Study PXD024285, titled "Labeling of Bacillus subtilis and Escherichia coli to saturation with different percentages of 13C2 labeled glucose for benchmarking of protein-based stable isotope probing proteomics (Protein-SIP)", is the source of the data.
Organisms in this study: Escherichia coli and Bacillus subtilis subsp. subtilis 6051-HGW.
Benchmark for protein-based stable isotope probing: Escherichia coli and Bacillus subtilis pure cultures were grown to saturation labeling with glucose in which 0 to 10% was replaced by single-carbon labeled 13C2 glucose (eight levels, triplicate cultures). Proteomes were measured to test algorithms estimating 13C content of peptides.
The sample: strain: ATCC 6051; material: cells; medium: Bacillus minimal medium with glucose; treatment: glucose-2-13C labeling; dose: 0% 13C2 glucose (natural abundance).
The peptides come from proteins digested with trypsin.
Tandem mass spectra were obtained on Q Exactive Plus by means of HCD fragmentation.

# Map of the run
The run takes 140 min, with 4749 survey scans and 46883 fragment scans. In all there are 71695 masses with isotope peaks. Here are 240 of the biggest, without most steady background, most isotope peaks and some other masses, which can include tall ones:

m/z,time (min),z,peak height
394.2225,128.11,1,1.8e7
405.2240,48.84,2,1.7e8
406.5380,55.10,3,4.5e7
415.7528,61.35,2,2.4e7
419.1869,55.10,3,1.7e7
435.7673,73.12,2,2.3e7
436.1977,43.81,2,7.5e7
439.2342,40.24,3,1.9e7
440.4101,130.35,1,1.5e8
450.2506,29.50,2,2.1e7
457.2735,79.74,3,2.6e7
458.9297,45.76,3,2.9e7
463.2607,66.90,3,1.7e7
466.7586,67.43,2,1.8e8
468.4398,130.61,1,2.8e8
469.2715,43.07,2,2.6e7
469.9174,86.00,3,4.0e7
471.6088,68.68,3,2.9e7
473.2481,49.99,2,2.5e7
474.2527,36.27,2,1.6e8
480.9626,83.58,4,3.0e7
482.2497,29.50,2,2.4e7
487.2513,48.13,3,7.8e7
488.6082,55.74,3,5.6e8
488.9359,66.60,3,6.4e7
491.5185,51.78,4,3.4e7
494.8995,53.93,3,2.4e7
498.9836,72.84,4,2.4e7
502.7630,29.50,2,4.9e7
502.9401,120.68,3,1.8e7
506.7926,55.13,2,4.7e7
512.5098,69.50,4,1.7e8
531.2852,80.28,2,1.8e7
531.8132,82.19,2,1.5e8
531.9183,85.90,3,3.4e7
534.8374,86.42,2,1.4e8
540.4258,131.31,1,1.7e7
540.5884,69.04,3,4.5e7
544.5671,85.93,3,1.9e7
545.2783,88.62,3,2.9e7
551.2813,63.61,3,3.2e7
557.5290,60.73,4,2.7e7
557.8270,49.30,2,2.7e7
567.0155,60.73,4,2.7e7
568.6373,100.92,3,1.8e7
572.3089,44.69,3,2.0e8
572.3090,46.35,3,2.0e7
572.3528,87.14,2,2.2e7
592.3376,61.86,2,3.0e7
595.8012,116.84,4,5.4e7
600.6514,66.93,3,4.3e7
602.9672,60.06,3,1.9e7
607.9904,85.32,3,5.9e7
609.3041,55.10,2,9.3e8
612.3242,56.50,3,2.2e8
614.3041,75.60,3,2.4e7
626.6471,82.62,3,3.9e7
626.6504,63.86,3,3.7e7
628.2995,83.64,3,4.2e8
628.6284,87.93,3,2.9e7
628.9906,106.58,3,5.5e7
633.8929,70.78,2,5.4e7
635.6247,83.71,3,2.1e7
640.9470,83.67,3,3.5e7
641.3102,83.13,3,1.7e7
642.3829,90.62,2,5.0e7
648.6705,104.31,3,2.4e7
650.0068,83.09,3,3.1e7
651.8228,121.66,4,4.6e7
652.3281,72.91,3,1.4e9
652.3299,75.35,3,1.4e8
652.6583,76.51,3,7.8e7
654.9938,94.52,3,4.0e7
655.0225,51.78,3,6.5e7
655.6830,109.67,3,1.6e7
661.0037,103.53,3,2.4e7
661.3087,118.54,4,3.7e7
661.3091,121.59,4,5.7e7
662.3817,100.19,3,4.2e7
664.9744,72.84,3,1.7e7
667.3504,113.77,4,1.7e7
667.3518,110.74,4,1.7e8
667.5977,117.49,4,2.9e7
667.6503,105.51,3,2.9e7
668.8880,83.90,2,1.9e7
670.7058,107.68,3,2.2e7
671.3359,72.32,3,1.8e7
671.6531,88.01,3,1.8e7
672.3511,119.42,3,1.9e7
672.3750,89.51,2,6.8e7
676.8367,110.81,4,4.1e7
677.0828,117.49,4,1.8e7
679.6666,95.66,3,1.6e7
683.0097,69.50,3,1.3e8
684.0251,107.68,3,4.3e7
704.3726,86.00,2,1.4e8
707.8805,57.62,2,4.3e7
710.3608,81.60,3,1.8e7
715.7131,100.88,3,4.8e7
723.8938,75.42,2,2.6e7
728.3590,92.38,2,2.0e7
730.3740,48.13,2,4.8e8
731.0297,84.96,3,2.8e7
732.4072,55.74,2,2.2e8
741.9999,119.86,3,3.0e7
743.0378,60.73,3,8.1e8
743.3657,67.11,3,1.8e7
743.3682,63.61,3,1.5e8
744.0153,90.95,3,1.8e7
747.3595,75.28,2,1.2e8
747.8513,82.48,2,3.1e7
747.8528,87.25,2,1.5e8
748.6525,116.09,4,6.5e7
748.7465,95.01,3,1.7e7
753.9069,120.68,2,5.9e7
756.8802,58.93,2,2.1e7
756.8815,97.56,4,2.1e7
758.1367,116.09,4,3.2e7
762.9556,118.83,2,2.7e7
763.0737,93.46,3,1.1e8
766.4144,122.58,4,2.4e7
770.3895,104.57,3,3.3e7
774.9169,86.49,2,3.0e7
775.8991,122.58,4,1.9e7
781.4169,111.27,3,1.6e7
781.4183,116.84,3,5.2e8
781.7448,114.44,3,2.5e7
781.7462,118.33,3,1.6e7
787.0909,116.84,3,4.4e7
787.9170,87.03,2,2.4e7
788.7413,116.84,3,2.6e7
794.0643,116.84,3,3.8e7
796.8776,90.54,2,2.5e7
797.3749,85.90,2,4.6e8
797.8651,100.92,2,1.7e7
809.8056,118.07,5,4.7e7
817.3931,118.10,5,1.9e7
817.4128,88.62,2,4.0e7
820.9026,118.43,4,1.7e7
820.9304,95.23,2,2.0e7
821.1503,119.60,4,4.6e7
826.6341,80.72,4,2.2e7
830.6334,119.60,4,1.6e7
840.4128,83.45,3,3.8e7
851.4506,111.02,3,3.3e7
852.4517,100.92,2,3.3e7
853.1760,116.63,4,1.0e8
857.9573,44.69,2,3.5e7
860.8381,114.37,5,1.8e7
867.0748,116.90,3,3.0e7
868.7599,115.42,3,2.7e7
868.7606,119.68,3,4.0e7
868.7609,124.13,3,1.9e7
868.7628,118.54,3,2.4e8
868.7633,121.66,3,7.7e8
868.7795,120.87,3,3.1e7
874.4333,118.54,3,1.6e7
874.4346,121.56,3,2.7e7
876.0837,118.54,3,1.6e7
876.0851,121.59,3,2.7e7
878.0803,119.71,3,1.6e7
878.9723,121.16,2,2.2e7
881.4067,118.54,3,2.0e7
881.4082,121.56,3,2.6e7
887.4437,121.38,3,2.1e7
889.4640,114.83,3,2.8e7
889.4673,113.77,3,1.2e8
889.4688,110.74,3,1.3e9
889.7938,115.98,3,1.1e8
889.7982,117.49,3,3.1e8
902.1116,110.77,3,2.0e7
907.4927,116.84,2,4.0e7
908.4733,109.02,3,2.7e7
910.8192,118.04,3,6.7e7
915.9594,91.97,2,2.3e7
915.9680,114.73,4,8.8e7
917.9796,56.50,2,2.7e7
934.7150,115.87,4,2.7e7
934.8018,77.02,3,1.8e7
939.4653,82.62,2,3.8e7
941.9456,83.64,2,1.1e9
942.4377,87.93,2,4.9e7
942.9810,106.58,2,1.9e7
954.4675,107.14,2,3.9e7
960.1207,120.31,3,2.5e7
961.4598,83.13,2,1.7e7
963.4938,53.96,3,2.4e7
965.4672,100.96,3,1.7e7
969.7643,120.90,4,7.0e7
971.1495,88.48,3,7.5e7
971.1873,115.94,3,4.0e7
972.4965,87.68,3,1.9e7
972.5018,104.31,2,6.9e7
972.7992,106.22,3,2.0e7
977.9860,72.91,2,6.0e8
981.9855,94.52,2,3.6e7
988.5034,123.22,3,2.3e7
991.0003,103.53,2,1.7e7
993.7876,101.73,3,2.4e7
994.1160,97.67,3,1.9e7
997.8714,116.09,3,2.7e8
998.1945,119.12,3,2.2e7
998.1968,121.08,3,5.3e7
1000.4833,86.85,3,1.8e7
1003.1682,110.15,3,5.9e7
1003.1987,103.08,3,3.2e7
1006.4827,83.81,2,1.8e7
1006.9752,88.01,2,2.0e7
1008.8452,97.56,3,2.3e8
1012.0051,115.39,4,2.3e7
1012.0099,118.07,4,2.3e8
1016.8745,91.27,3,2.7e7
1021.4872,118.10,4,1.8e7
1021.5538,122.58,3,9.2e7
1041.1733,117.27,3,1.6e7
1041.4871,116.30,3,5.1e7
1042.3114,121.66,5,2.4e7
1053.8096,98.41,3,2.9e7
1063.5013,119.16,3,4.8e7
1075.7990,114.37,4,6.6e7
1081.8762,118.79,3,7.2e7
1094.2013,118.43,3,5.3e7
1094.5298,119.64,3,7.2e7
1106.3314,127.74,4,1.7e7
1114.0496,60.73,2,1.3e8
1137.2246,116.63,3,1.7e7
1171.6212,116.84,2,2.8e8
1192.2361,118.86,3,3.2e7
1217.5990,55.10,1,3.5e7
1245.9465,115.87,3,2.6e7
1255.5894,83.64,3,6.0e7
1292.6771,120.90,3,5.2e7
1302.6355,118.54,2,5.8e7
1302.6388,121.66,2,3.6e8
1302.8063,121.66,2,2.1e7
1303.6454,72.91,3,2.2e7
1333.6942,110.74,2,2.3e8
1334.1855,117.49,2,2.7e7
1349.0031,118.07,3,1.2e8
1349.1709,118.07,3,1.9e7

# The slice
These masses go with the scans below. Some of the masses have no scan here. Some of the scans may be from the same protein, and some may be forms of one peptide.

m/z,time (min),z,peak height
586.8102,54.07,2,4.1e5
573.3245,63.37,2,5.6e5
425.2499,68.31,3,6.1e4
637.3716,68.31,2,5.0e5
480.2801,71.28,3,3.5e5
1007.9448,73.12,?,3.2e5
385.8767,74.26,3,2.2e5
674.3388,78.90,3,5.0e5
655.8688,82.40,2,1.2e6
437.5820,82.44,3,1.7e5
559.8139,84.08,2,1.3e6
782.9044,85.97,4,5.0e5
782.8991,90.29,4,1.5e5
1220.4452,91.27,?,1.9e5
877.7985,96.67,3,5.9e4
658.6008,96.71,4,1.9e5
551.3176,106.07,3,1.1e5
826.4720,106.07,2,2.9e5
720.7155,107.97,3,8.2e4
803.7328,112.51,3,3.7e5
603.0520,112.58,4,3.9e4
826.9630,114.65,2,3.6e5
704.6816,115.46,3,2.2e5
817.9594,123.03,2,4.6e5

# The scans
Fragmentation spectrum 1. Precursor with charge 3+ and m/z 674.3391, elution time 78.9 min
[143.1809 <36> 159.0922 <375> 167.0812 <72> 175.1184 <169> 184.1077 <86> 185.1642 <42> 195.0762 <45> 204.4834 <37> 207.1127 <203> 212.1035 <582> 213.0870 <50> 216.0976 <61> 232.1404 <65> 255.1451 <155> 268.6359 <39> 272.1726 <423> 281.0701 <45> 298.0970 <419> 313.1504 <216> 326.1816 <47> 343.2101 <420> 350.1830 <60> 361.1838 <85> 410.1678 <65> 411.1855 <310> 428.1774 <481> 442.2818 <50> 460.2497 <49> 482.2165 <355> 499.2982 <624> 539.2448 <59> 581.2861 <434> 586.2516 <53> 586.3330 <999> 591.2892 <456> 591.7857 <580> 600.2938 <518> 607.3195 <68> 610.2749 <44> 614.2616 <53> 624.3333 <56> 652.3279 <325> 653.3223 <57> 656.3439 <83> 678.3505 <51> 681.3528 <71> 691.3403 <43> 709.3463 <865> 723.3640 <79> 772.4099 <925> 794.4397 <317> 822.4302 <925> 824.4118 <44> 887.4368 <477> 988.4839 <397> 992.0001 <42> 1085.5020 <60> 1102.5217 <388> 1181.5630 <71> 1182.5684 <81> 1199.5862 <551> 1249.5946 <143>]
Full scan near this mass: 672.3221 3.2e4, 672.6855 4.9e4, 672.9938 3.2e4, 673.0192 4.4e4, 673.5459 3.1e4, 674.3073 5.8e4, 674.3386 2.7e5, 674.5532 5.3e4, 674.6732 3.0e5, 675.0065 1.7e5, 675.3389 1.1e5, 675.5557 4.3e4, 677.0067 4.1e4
Likeliest peptide: C(cam)HLAVAGLPNTDWSGVAPR
Confidence: secure, 99%
From: ATP phosphoribosyltransferase (hisG, O34520)
Assigned peaks: 586.3330 [y6], 772.4099 [y7], 822.4302 [b8], 709.3463 [b7], 499.2982 [y5], 212.1035 [internal PN], 591.7857 [y11-NH3^2], 1199.5862 [y11], 600.2938 [y11^2], 428.1774 [internal PNTD], 887.4368 [y8], 591.2892 [y11-H2O^2], 581.2861 [b5], 272.1726 [y2], 343.2101 [y3], 298.0970 [b2], 988.4839 [y9], 1102.5217 [y10], 159.0922 [W immonium], 482.2165 [b4], 652.3279 [b6], 794.4397 [a8], 411.1855 [b3], 313.1504 [internal PNT], 175.1184 [y1], 255.1451 [y2-NH3], 1249.5946 [b12], 184.1077 [internal PN-CO], 1182.5684 [y11-NH3], 681.3528 [a7], 1181.5630 [y11-H2O], 216.0976 [internal NT], 1085.5020 [y10-NH3], 624.3333 [a6], 614.2616 [internal PNTDW], 442.2818 [y4], 460.2497 [b9^2], 326.1816 [y3-NH3], 691.3403 [b7-H2O]

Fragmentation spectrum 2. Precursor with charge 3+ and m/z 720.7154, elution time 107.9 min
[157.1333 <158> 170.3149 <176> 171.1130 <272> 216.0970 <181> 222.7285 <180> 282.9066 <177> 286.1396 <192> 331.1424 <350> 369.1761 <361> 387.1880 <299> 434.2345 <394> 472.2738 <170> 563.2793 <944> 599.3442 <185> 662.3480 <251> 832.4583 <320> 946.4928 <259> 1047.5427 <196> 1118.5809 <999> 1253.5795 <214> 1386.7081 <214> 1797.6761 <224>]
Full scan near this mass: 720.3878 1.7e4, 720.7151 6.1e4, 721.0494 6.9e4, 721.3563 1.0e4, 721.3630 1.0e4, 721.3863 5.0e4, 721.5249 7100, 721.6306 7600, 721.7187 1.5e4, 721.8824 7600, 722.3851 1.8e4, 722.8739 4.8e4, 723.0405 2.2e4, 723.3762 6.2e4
Likeliest peptide: GIDTIVLC(cam)GIATNIGVESTAR
Confidence: secure, 99%
From: Uncharacterized isochorismatase family protein YwoC (ywoC, P94573)
Assigned peaks: 1118.5809 [y11], 563.2793 [y5], 434.2345 [y4], 369.1761 [b4-H2O], 331.1424 [internal LC(cam)G], 832.4583 [y8], 387.1880 [b4], 171.1130 [b2], 946.4928 [y9], 662.3480 [y6], 1047.5427 [y10], 286.1396 [b3], 599.3442 [b6], 216.0970 [internal TN]

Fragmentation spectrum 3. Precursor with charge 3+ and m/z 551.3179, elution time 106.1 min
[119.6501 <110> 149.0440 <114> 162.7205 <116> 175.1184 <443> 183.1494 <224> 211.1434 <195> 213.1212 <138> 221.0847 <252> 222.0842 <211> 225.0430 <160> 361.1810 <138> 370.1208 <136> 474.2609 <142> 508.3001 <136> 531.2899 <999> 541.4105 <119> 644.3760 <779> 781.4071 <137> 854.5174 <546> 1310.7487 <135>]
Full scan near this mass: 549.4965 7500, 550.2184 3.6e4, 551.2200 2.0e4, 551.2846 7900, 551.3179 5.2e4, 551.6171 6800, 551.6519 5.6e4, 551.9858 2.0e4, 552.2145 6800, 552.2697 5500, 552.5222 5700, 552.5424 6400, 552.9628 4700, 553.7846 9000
Likeliest peptide: LNGSIELAPLIGLADR
Confidence: probable, 90%
From: ATP phosphoribosyltransferase (hisG, O34520)
Assigned peaks: 531.2899 [y5], 644.3760 [y6], 854.5174 [y8], 175.1184 [y1], 183.1494 [internal PL-CO], 211.1434 [internal PL], 474.2609 [y4], 361.1810 [y3], 781.4071 [b8-NH3]

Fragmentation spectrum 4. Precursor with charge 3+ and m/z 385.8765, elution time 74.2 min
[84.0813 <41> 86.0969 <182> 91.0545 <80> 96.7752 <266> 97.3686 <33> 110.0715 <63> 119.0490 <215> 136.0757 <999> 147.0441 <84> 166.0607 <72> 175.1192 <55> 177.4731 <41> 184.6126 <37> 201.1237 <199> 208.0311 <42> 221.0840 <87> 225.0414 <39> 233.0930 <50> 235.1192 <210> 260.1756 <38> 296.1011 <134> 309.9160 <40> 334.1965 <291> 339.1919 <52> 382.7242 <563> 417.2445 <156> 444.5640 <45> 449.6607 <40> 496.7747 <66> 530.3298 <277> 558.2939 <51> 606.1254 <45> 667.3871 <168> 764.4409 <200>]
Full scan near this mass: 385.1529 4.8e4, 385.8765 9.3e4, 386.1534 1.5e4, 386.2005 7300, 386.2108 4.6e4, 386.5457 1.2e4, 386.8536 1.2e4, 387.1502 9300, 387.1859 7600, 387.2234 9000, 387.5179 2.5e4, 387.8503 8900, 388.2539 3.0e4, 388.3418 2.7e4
Likeliest peptide: YDLPHLLER
Confidence: secure, 99%
From: NAD-dependent protein deacetylase (cobB, O07595)
Assigned peaks: 136.0757 [Y immonium], 382.7242 [y6^2], 334.1965 [y5^2], 530.3298 [y4], 235.1192 [internal PH], 764.4409 [y6], 86.0969 [L/I immonium], 667.3871 [y5], 417.2445 [y3], 496.7747 [y8^2], 110.0715 [H immonium], 175.1192 [y1]

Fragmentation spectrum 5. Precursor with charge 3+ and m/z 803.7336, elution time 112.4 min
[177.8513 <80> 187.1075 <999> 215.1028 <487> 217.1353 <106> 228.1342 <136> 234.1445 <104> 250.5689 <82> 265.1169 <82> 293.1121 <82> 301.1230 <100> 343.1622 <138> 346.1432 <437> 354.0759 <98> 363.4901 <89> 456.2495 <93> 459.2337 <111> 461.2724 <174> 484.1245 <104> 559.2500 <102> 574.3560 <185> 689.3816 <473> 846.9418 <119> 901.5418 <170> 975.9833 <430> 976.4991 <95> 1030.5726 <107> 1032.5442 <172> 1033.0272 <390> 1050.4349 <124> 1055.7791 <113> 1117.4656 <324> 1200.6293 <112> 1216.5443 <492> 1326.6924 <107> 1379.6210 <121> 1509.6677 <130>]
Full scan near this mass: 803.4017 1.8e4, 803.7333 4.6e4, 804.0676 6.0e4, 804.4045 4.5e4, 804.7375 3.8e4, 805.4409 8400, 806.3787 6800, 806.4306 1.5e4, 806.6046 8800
Likeliest peptide: DVMLEEERDVYEVLDLNISK
Confidence: secure, 99%
From: ATP phosphoribosyltransferase (hisG, O34520)
Assigned peaks: 187.1075 [a2], 1216.5443 [b10], 215.1028 [b2], 689.3816 [y6], 346.1432 [b3], 975.9833 [y16^2], 1117.4656 [b9], 574.3560 [y5], 461.2724 [y4], 1032.5442 [y17^2], 901.5418 [y8], 343.1622 [internal DLN], 228.1342 [internal LN], 1379.6210 [b11], 846.9418 [y14^2], 459.2337 [b4], 1030.5726 [y9], 234.1445 [y2], 559.2500 [b9^2], 265.1169 [internal YE-CO], 293.1121 [internal YE]

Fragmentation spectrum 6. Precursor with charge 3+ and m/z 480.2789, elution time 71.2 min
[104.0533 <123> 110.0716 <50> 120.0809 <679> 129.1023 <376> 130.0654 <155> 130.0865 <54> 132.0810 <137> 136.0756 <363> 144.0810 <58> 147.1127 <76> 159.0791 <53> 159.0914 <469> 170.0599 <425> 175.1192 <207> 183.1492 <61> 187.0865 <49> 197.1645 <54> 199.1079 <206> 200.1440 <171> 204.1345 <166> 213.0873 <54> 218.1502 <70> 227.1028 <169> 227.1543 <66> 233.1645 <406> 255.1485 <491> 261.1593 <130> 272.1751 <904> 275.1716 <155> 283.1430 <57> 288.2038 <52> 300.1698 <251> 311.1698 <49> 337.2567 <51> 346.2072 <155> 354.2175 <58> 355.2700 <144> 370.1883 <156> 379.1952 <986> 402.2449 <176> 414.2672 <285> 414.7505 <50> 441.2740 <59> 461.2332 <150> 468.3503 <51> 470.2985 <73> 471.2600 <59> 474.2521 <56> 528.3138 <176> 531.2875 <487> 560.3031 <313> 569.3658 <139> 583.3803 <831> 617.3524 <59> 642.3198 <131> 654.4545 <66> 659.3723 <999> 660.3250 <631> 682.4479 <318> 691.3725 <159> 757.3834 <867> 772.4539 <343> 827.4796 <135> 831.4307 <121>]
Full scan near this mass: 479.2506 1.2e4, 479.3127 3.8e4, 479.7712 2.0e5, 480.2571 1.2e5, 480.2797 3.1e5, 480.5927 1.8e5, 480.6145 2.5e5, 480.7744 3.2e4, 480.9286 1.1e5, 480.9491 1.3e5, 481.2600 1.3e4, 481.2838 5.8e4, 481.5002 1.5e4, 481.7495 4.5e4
Likeliest peptide: KLIIDVPEENLR
Confidence: secure, 99%
From: ATP phosphoribosyltransferase (hisG, O34520)
Assigned peaks: 379.1952 [y6^2], 757.3834 [y6], 583.3803 [b5], 660.3250 [y5], 531.2875 [y4], 682.4479 [b6], 175.1192 [y1], 402.2449 [y3], 370.1883 [y6-H2O^2], 355.2700 [b3], 642.3198 [y5-H2O], 654.4545 [a6], 288.2038 [y2], 468.3503 [b4], 337.2567 [b3-H2O]
Probably mixed in: WLVVDAAGK (2+, m/z 479.77): 147.1127 [y1], 204.1345 [y2], 275.1716 [y3], 300.1698 [b2], 346.2072 [y4], 461.2332 [y5], 560.3031 [y6], 659.3723 [y7], 772.4539 [y8]

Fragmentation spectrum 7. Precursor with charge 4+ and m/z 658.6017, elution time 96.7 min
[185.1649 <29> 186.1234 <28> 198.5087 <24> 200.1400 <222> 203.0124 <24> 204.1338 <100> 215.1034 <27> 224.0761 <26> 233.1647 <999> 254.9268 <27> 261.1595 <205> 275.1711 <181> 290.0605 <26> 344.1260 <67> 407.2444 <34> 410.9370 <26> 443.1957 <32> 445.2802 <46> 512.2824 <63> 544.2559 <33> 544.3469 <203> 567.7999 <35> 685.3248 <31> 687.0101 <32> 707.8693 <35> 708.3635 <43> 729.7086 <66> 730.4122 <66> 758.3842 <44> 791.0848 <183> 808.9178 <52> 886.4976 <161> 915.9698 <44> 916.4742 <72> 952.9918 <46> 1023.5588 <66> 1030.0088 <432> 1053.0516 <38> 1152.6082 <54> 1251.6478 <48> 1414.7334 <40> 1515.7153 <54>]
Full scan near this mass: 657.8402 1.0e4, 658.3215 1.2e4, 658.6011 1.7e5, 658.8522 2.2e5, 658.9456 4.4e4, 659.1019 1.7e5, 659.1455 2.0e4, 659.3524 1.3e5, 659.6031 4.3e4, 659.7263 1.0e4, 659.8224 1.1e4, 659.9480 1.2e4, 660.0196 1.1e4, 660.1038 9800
Likeliest peptide: FILAKPMDVTTYVEHGVADVGIAGK
Confidence: secure, 99%
From: ATP phosphoribosyltransferase (hisG, O34520)
Assigned peaks: 233.1647 [a2], 1030.0088 [y20^2], 200.1400 [internal AK], 261.1595 [b2], 544.3469 [y6], 791.0848 [y23^3], 275.1711 [y3], 886.4976 [y10], 204.1338 [y2], 916.4742 [y18^2 13C], 344.1260 [internal PMD], 730.4122 [y8], 729.7086 [b20^3], 1023.5588 [y11], 512.2824 [y11^2], 1152.6082 [y12], 808.9178 [y16^2], 445.2802 [b4], 915.9698 [y18^2], 1414.7334 [y14], 567.7999 [y12-H2O^2], 707.8693 [y14^2], 443.1957 [internal PMDV], 687.0101 [y20^3], 186.1234 [y2-H2O], 215.1034 [internal DV]

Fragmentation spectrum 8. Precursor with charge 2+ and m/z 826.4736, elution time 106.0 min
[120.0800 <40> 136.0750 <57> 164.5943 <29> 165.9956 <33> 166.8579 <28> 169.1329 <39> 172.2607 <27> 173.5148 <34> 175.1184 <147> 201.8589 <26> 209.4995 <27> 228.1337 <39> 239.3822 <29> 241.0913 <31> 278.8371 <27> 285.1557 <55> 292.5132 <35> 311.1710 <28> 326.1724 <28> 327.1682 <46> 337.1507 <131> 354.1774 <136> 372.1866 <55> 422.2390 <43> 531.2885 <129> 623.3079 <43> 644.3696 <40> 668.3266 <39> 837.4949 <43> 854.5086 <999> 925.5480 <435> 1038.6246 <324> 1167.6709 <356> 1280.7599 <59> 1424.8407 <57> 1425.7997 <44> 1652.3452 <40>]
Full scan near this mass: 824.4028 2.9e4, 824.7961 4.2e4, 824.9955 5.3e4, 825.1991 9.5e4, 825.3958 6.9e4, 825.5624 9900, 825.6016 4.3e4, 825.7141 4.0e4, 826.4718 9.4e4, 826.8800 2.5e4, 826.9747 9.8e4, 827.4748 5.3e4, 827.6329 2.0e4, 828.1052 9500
The same neutral mass as scan 3, in a different charge state and at about the same time. Shared peaks include scan 3's y1, y5, y6 and y8.
Likeliest peptide: LNGSIELAPLIGLADR
Confidence: secure, 99%
From: ATP phosphoribosyltransferase (hisG, O34520)
Assigned peaks: 854.5086 [y8], 925.5480 [y9], 1167.6709 [y11], 1038.6246 [y10], 175.1184 [y1], 354.1774 [b4-H2O], 531.2885 [y5], 1280.7599 [y12], 372.1866 [b4], 285.1557 [b3], 644.3696 [y6], 228.1337 [b2]

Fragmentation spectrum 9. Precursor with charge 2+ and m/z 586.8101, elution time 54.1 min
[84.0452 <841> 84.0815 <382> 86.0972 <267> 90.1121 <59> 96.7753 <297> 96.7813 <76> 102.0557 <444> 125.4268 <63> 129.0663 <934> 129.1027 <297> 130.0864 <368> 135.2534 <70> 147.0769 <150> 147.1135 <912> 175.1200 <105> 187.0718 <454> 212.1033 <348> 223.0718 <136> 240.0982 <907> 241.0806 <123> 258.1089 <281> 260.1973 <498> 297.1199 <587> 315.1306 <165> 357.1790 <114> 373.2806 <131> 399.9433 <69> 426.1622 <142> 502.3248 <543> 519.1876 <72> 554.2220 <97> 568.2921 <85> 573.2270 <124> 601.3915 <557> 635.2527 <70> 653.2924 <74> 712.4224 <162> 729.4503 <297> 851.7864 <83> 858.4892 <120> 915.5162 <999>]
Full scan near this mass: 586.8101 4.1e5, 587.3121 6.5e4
Likeliest peptide: EQGEQVEIIK
Confidence: secure, 99%
From: ATP phosphoribosyltransferase (hisG, O34520)
Assigned peaks: 915.5162 [y8], 147.1135 [y1], 240.0982 [b2-H2O], 84.0452 [E-H2O immonium], 297.1199 [b3-H2O], 601.3915 [y5], 502.3248 [y4], 260.1973 [y2], 187.0718 [internal GE], 102.0557 [a1], 84.0815 [K-NH3 immonium], 130.0864 [y1-NH3], 729.4503 [y6], 129.1027 [y1-H2O], 258.1089 [b2], 86.0972 [L/I immonium], 315.1306 [b3], 712.4224 [y6-NH3], 426.1622 [b4-H2O], 373.2806 [y3], 241.0806 [b2-NH3], 858.4892 [y7], 357.1790 [internal EQV], 554.2220 [b5-H2O], 653.2924 [b6-H2O]

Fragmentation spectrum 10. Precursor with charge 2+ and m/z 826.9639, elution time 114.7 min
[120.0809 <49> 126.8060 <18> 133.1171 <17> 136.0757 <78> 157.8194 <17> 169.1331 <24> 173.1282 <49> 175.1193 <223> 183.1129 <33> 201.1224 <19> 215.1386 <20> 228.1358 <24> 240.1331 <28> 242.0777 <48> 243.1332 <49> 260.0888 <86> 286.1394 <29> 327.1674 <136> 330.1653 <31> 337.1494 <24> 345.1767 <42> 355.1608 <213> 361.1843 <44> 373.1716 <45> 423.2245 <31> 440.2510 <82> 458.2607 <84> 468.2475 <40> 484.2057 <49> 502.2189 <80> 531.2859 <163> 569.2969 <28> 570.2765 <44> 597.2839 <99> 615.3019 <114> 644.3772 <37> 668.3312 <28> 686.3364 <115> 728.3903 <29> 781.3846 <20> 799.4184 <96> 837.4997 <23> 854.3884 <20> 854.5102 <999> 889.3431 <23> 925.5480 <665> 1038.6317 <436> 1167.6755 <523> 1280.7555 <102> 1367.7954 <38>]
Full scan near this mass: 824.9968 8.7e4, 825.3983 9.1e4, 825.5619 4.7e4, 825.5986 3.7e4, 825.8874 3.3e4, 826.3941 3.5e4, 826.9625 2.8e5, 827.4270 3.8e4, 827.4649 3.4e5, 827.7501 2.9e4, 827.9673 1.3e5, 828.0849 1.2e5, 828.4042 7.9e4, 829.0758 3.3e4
Compared with scan 8, this peptide measures about 0.98 Da heavier. The peaks in common include that scan's y1, y5, y6, y8, y9, y10, y11 and y12. Moved by the same mass: that scan's b3 to 286.1394, b4 to 373.1716.
Likeliest peptide: LN(deam)GSIELAPLIGLADR
Confidence: probable, 95%
From: ATP phosphoribosyltransferase (hisG, O34520)
Assigned peaks: 854.5102 [y8], 925.5480 [y9], 1167.6755 [y11], 1038.6317 [y10], 175.1193 [y1], 355.1608 [b4-H2O], 531.2859 [y5], 615.3019 [b6], 1280.7555 [y12], 597.2839 [b6-H2O], 799.4184 [b8], 260.0888 [internal N(deam)GS], 243.1332 [internal IE], 242.0777 [internal N(deam)GS-H2O], 373.1716 [b4], 361.1843 [y3], 345.1767 [a4], 468.2475 [b5-H2O], 1367.7954 [y13], 644.3772 [y6], 330.1653 [internal SIE], 728.3903 [b7], 286.1394 [b3], 215.1386 [internal IE-CO], 201.1224 [a2]

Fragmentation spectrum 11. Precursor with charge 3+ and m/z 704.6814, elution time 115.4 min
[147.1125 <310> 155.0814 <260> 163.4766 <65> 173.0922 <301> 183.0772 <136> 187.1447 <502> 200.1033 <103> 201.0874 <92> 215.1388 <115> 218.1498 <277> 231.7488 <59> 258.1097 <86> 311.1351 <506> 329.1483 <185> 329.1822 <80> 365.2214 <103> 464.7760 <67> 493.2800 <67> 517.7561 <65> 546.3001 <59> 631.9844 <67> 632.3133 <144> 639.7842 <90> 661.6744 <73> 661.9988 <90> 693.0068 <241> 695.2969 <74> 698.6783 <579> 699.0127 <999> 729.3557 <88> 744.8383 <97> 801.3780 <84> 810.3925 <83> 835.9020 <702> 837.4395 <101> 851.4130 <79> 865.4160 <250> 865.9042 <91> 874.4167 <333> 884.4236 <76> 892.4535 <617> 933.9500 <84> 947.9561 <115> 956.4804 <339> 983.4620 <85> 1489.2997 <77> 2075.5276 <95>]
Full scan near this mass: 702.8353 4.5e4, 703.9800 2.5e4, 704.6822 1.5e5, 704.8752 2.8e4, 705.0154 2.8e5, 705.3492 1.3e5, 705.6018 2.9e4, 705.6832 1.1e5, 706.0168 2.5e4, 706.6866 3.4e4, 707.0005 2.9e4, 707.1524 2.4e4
Likeliest peptide: not identified

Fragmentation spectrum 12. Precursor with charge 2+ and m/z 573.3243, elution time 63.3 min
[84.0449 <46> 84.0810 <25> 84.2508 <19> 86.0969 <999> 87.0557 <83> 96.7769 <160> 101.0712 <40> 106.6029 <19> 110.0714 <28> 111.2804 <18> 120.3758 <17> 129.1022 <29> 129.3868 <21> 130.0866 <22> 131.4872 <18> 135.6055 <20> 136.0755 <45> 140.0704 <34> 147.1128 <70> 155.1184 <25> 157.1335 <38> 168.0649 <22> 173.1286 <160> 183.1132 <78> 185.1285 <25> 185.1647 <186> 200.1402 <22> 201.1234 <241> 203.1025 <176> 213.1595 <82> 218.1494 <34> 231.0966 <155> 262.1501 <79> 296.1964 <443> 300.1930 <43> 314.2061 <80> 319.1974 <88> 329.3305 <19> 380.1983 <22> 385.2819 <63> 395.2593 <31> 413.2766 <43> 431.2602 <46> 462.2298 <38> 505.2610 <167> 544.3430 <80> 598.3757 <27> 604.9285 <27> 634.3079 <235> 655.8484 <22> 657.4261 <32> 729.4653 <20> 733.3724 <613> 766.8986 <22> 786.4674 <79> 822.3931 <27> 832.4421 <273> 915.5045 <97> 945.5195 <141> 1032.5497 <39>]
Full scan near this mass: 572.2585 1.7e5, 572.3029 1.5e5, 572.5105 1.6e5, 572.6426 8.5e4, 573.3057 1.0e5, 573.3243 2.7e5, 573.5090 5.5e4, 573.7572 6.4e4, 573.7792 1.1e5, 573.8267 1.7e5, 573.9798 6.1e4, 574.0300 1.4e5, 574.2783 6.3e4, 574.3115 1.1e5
Likeliest peptide: LSLVVEGETAK
Confidence: secure, 99%
From: ATP phosphoribosyltransferase (hisG, O34520)
Assigned peaks: 86.0969 [L/I immonium], 733.3724 [y7], 296.1964 [b3-H2O], 832.4421 [y8], 201.1234 [b2], 634.3079 [y6], 185.1647 [internal LV-CO], 203.1025 [internal ET-CO], 505.2610 [y5], 173.1286 [a2], 231.0966 [internal ET], 945.5195 [y9], 319.1974 [y3], 213.1595 [internal LV], 314.2061 [b3], 183.1132 [b2-H2O], 147.1128 [y1], 385.2819 [a4], 84.0449 [E-H2O immonium], 413.2766 [b4], 300.1930 [internal SLV], 1032.5497 [y10], 218.1494 [y2], 129.1022 [y1-H2O], 84.0810 [K-NH3 immonium], 200.1402 [y2-H2O], 130.0866 [y1-NH3]

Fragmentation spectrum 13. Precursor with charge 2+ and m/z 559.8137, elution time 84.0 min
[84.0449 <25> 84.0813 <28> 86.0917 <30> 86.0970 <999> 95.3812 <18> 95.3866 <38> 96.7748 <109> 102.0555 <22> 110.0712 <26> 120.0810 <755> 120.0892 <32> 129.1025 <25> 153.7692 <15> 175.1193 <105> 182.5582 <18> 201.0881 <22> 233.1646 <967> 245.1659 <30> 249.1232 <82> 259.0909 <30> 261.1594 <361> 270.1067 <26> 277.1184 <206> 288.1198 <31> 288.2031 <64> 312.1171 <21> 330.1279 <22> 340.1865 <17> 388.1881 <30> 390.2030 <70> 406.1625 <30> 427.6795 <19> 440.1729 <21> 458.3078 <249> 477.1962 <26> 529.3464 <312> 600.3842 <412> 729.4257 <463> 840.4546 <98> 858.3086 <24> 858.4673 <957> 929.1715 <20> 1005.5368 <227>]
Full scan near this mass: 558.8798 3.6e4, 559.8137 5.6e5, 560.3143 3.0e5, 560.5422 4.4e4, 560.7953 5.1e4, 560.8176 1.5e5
Likeliest peptide: IFEEAAGLLR
Confidence: secure, 99%
From: ATP phosphoribosyltransferase (hisG, O34520)
Assigned peaks: 86.0970 [L/I immonium], 233.1646 [a2], 858.4673 [y8], 120.0810 [F immonium], 729.4257 [y7], 600.3842 [y6], 261.1594 [b2], 529.3464 [y5], 458.3078 [y4], 1005.5368 [y9], 277.1184 [internal FE], 175.1193 [y1], 840.4546 [y8-H2O], 249.1232 [internal FE-CO], 390.2030 [b3], 288.2031 [y2], 259.0909 [internal EE], 406.1625 [internal FEE], 477.1962 [internal FEEA], 84.0449 [E-H2O immonium], 330.1279 [internal EEA], 201.0881 [internal EA], 102.0555 [E immonium], 312.1171 [internal EEA-H2O]

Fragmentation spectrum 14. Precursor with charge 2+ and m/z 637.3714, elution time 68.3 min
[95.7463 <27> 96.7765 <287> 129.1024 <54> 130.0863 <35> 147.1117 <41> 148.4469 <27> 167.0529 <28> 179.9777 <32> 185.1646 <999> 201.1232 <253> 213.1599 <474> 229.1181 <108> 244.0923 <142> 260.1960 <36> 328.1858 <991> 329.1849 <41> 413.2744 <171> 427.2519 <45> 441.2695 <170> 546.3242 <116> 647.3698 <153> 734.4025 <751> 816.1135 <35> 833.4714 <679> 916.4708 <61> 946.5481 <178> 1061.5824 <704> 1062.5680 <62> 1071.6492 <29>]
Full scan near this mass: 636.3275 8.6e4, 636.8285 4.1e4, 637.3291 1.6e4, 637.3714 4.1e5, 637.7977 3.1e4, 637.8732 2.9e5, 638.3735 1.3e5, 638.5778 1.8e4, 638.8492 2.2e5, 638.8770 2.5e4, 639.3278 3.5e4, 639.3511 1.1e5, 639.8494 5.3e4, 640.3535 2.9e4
Likeliest peptide: IVDIVSTGQTLK
Confidence: secure, 99%
From: ATP phosphoribosyltransferase (hisG, O34520)
Assigned peaks: 185.1646 [a2], 328.1858 [b3], 734.4025 [y7], 1061.5824 [y10], 833.4714 [y8], 213.1599 [b2], 201.1232 [internal DI-CO], 946.5481 [y9], 413.2744 [a4], 441.2695 [b4], 647.3698 [y6], 546.3242 [y5], 229.1181 [internal DI], 129.1024 [y1-H2O], 427.2519 [internal VDIV], 147.1117 [y1], 260.1960 [y2], 130.0863 [y1-NH3]

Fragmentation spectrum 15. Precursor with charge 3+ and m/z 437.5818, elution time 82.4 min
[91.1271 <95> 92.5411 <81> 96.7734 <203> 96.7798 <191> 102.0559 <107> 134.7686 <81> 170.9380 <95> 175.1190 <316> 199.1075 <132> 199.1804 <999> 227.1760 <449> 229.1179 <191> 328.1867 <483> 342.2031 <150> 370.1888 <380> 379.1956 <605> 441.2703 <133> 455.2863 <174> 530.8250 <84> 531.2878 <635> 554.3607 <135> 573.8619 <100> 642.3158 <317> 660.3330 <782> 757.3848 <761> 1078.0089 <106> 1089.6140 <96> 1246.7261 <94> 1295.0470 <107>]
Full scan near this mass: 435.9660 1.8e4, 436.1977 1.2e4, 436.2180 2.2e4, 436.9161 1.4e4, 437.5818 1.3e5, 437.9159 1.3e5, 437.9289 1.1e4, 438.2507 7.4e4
Relative to scan 6, this peptide measures about 128.09 Da lighter. Recurring here: scan 6's y1, y4, y5, y6 and y6^2. Moved by the same mass: scan 6's b3 to 227.1760 (b2 here), b5 to 455.2863 (b4 here), b6 to 554.3607 (b5 here).
Likeliest peptide: LIIDVPEENLR
Confidence: secure, 99%
From: ATP phosphoribosyltransferase (hisG, O34520)
Assigned peaks: 199.1804 [a2], 660.3330 [y5], 757.3848 [y6], 531.2878 [y4], 379.1956 [y6^2], 328.1867 [internal IDV], 227.1760 [b2], 370.1888 [y6-H2O^2], 642.3158 [y5-H2O], 175.1190 [y1], 229.1179 [internal ID], 455.2863 [b4], 342.2031 [internal IID], 554.3607 [b5], 441.2703 [internal IIDV], 102.0559 [E immonium]

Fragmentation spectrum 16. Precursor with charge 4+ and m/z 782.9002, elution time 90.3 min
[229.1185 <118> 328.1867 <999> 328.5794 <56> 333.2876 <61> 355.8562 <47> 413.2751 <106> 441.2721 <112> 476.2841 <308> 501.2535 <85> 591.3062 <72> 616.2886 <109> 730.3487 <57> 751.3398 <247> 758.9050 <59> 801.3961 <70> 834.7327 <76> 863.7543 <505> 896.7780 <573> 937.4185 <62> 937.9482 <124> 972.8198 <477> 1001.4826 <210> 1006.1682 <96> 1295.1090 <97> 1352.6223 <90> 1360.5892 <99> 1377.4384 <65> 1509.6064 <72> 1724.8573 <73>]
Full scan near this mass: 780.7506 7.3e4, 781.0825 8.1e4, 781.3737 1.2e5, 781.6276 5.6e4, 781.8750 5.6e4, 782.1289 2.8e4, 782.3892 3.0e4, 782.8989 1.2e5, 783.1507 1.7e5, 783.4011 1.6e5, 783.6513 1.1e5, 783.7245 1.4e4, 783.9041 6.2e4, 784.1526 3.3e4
Likeliest peptide: IVDIVSTGQTLKEN(deam)GLVETEHIC(cam)DITSR
Confidence: favoured, 75%
From: ATP phosphoribosyltransferase (hisG, O34520), if the peptide is right
Assigned peaks: 328.1867 [b3], 896.7780 [y24^3], 863.7543 [y23^3], 972.8198 [y26^3], 476.2841 [y4], 751.3398 [y6], 1001.4826 [y8], 229.1185 [internal DI], 441.2721 [b4], 616.2886 [y10^2], 413.2751 [a4], 1360.5892 [y11], 1295.1090 [y23^2], 501.2535 [y8^2], 834.7327 [y22^3], 591.3062 [y5], 937.4185 [y16^2], 730.3487 [y12^2]

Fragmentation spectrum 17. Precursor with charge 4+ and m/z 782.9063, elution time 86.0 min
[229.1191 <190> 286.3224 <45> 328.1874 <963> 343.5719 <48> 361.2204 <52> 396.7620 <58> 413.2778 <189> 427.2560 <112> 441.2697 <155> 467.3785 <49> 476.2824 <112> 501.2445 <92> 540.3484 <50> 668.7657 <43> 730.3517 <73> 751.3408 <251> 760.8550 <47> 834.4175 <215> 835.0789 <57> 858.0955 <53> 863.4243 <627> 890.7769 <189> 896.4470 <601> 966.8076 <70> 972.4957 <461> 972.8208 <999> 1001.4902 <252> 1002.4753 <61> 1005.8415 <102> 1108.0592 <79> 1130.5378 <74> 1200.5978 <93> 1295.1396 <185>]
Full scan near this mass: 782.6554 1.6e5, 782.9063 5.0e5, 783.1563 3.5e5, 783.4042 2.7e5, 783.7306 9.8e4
Likeliest peptide: IVDIVSTGQTLKENGLVETEHIC(cam)DITSR at M+1
Confidence: probable, 90%
From: ATP phosphoribosyltransferase (hisG, O34520)
Assigned peaks: 328.1874 [b3], 863.4243 [y23^3], 896.4470 [y24^3], 972.4957 [y26^3], 1001.4902 [y8], 751.3408 [y6], 834.4175 [y22^3], 229.1191 [internal DI], 413.2778 [a4], 441.2697 [b4], 476.2824 [y4], 427.2560 [internal VDIV], 1200.5978 [y21^2], 501.2445 [y8^2], 1108.0592 [y19^2], 1130.5378 [y9], 730.3517 [y12^2], 540.3484 [b5]

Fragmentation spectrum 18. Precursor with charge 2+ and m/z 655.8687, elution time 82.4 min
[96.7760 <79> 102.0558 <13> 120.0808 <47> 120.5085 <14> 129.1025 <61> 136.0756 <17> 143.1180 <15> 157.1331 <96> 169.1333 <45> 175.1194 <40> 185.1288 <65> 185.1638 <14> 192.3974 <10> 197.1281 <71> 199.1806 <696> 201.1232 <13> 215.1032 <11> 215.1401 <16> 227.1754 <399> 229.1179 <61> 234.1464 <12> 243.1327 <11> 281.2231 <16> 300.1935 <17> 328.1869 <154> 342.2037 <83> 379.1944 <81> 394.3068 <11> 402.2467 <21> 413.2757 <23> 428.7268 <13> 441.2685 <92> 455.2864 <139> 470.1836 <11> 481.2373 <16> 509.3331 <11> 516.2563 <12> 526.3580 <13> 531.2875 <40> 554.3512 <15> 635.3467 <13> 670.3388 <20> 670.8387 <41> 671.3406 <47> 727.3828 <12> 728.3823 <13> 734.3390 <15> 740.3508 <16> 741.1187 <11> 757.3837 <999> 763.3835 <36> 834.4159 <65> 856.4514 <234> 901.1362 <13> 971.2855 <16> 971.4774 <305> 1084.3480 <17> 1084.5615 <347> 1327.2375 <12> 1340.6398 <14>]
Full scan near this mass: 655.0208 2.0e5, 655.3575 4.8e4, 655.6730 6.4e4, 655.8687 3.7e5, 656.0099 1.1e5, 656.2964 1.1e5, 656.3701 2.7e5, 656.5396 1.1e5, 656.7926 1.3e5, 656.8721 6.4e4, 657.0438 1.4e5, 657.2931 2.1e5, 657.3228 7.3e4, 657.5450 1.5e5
Same neutral mass as scan 15, at another charge and at about the same time. Shared peaks include that scan's b2, b4, b5, y1, y4, y6 and y6^2.
Likeliest peptide: LIIDVPEENLR
Confidence: secure, 99%
From: ATP phosphoribosyltransferase (hisG, O34520)
Assigned peaks: 757.3837 [y6], 199.1806 [a2], 227.1754 [b2], 1084.5615 [y9], 971.4774 [y8], 856.4514 [y7], 328.1869 [internal IDV], 455.2864 [b4], 441.2685 [internal IIDV], 342.2037 [internal IID], 379.1944 [y6^2], 197.1281 [internal VP], 229.1179 [internal ID], 169.1333 [internal VP-CO], 175.1194 [y1], 531.2875 [y4], 402.2467 [y3], 740.3508 [y6-NH3], 554.3512 [b5], 526.3580 [a5], 102.0558 [E immonium], 201.1232 [internal ID-CO], 428.7268 [y7^2], 215.1032 [internal DV]

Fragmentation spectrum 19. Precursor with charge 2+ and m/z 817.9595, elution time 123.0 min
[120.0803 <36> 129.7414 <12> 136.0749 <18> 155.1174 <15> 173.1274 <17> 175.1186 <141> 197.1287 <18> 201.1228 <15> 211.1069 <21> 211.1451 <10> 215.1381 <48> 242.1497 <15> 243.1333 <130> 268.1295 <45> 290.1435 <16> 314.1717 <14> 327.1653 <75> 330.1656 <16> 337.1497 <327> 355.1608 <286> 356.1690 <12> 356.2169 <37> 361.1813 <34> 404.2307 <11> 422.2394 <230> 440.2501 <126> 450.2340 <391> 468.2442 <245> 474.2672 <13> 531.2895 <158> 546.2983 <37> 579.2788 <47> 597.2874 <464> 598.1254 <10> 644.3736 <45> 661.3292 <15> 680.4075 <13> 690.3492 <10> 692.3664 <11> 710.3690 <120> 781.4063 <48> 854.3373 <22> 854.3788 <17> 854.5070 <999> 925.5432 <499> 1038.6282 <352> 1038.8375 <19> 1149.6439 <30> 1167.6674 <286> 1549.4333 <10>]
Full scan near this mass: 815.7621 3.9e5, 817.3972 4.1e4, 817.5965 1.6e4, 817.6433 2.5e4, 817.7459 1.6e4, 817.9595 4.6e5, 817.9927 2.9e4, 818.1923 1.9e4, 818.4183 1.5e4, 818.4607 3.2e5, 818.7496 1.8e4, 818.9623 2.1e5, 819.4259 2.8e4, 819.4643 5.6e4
Relative to scan 3, the neutral mass is about 17.03 Da lighter. The peaks in common include scan 3's y1, y3, y4, y5, y6 and y8.
Likeliest peptide: LN(-nh3)GSIELAPLIGLADR
Confidence: favoured, 70%
From: ATP phosphoribosyltransferase (hisG, O34520), if the peptide is right
Assigned peaks: 854.5070 [y8], 925.5432 [y9], 597.2874 [b6], 450.2340 [b5-H2O], 1038.6282 [y10], 337.1497 [b4-H2O], 1167.6674 [y11], 355.1608 [b4], 468.2442 [b5], 531.2895 [y5], 175.1186 [y1], 243.1333 [internal IE], 440.2501 [a5], 710.3690 [b7], 327.1653 [a4], 215.1381 [internal IE-CO], 781.4063 [b8], 579.2788 [b6-H2O], 644.3736 [y6], 268.1295 [b3], 356.2169 [internal IEL], 361.1813 [y3], 211.1069 [b2], 173.1274 [internal SI-CO], 290.1435 [y2], 330.1656 [internal SIE], 242.1497 [internal GLA], 201.1228 [internal SI], 314.1717 [internal ELA], 474.2672 [y4], 692.3664 [b7-H2O], 211.1451 [internal PL]

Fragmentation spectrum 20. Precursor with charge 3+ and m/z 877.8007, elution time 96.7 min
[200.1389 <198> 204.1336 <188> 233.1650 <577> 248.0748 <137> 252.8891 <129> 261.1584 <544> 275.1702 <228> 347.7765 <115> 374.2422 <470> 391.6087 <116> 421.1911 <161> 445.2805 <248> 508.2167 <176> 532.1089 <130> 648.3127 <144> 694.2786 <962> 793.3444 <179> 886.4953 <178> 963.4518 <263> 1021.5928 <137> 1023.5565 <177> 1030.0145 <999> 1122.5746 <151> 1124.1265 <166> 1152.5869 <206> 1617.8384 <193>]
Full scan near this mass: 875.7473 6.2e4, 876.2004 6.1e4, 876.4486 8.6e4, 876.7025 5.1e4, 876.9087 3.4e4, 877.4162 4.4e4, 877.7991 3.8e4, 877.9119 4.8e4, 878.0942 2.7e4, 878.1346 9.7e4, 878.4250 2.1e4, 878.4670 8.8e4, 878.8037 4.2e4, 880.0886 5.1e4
Same neutral mass as scan 7, at another charge and at about the same time. The peaks in common include that scan's b2, b4, y2, y3, y10, y11, y12 and y20^2.
Likeliest peptide: FILAKPMDVTTYVEHGVADVGIAGK
Confidence: probable, 90%
From: ATP phosphoribosyltransferase (hisG, O34520)
Assigned peaks: 1030.0145 [y20^2], 233.1650 [a2], 261.1584 [b2], 374.2422 [b3], 445.2805 [b4], 275.1702 [y3], 1152.5869 [y12], 200.1389 [internal AK], 204.1336 [y2], 886.4953 [y10], 1023.5565 [y11], 1122.5746 [b21^2]
Probably mixed in: AVDDLSFDIYKGETLGLVGESGC(cam)GK (3+, m/z 877.43): 508.2167 [y5], 694.2786 [y7], 793.3444 [y8], 963.4518 [y10]

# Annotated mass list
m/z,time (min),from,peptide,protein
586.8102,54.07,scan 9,EQGEQVEIIK,hisG
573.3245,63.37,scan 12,LSLVVEGETAK,hisG
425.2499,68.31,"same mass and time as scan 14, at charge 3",IVDIVSTGQTLK,hisG
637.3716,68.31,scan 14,IVDIVSTGQTLK,hisG
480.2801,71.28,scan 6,KLIIDVPEENLR,hisG
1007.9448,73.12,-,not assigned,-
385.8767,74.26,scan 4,YDLPHLLER,cobB
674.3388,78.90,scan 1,C(cam)HLAVAGLPNTDWSGVAPR,hisG
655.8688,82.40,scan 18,LIIDVPEENLR,hisG
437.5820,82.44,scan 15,LIIDVPEENLR,hisG
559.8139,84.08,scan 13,IFEEAAGLLR,hisG
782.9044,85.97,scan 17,IVDIVSTGQTLKENGLVETEHIC(cam)DITSR at M+1,hisG
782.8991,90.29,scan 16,IVDIVSTGQTLKEN(deam)GLVETEHIC(cam)DITSR (uncertain),"hisG, if the peptide is right"
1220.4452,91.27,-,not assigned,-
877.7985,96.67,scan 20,FILAKPMDVTTYVEHGVADVGIAGK,hisG
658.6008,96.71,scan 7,FILAKPMDVTTYVEHGVADVGIAGK,hisG
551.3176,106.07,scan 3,LNGSIELAPLIGLADR,hisG
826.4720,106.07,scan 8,LNGSIELAPLIGLADR,hisG
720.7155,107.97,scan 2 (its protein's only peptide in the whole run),GIDTIVLC(cam)GIATNIGVESTAR,ywoC (rests on one peptide)
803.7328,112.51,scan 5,DVMLEEERDVYEVLDLNISK,hisG
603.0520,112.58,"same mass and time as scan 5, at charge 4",DVMLEEERDVYEVLDLNISK,hisG
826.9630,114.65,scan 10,LN(deam)GSIELAPLIGLADR,hisG
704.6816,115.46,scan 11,not assigned,-
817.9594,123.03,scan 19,LN(-nh3)GSIELAPLIGLADR (uncertain),"hisG, if the peptide is right"

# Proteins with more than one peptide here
- Scans 1, 3, 5, 6, 7, 8, 9, 10, 12, 13, 14, 15, 17, 18 and 20: 11 peptides of ATP phosphoribosyltransferase (hisG, O34520). These scans cover residues 14-23, 38-113, 128-181 and 203-213 of its 213 residues. Scans 16 and 19 may belong here too.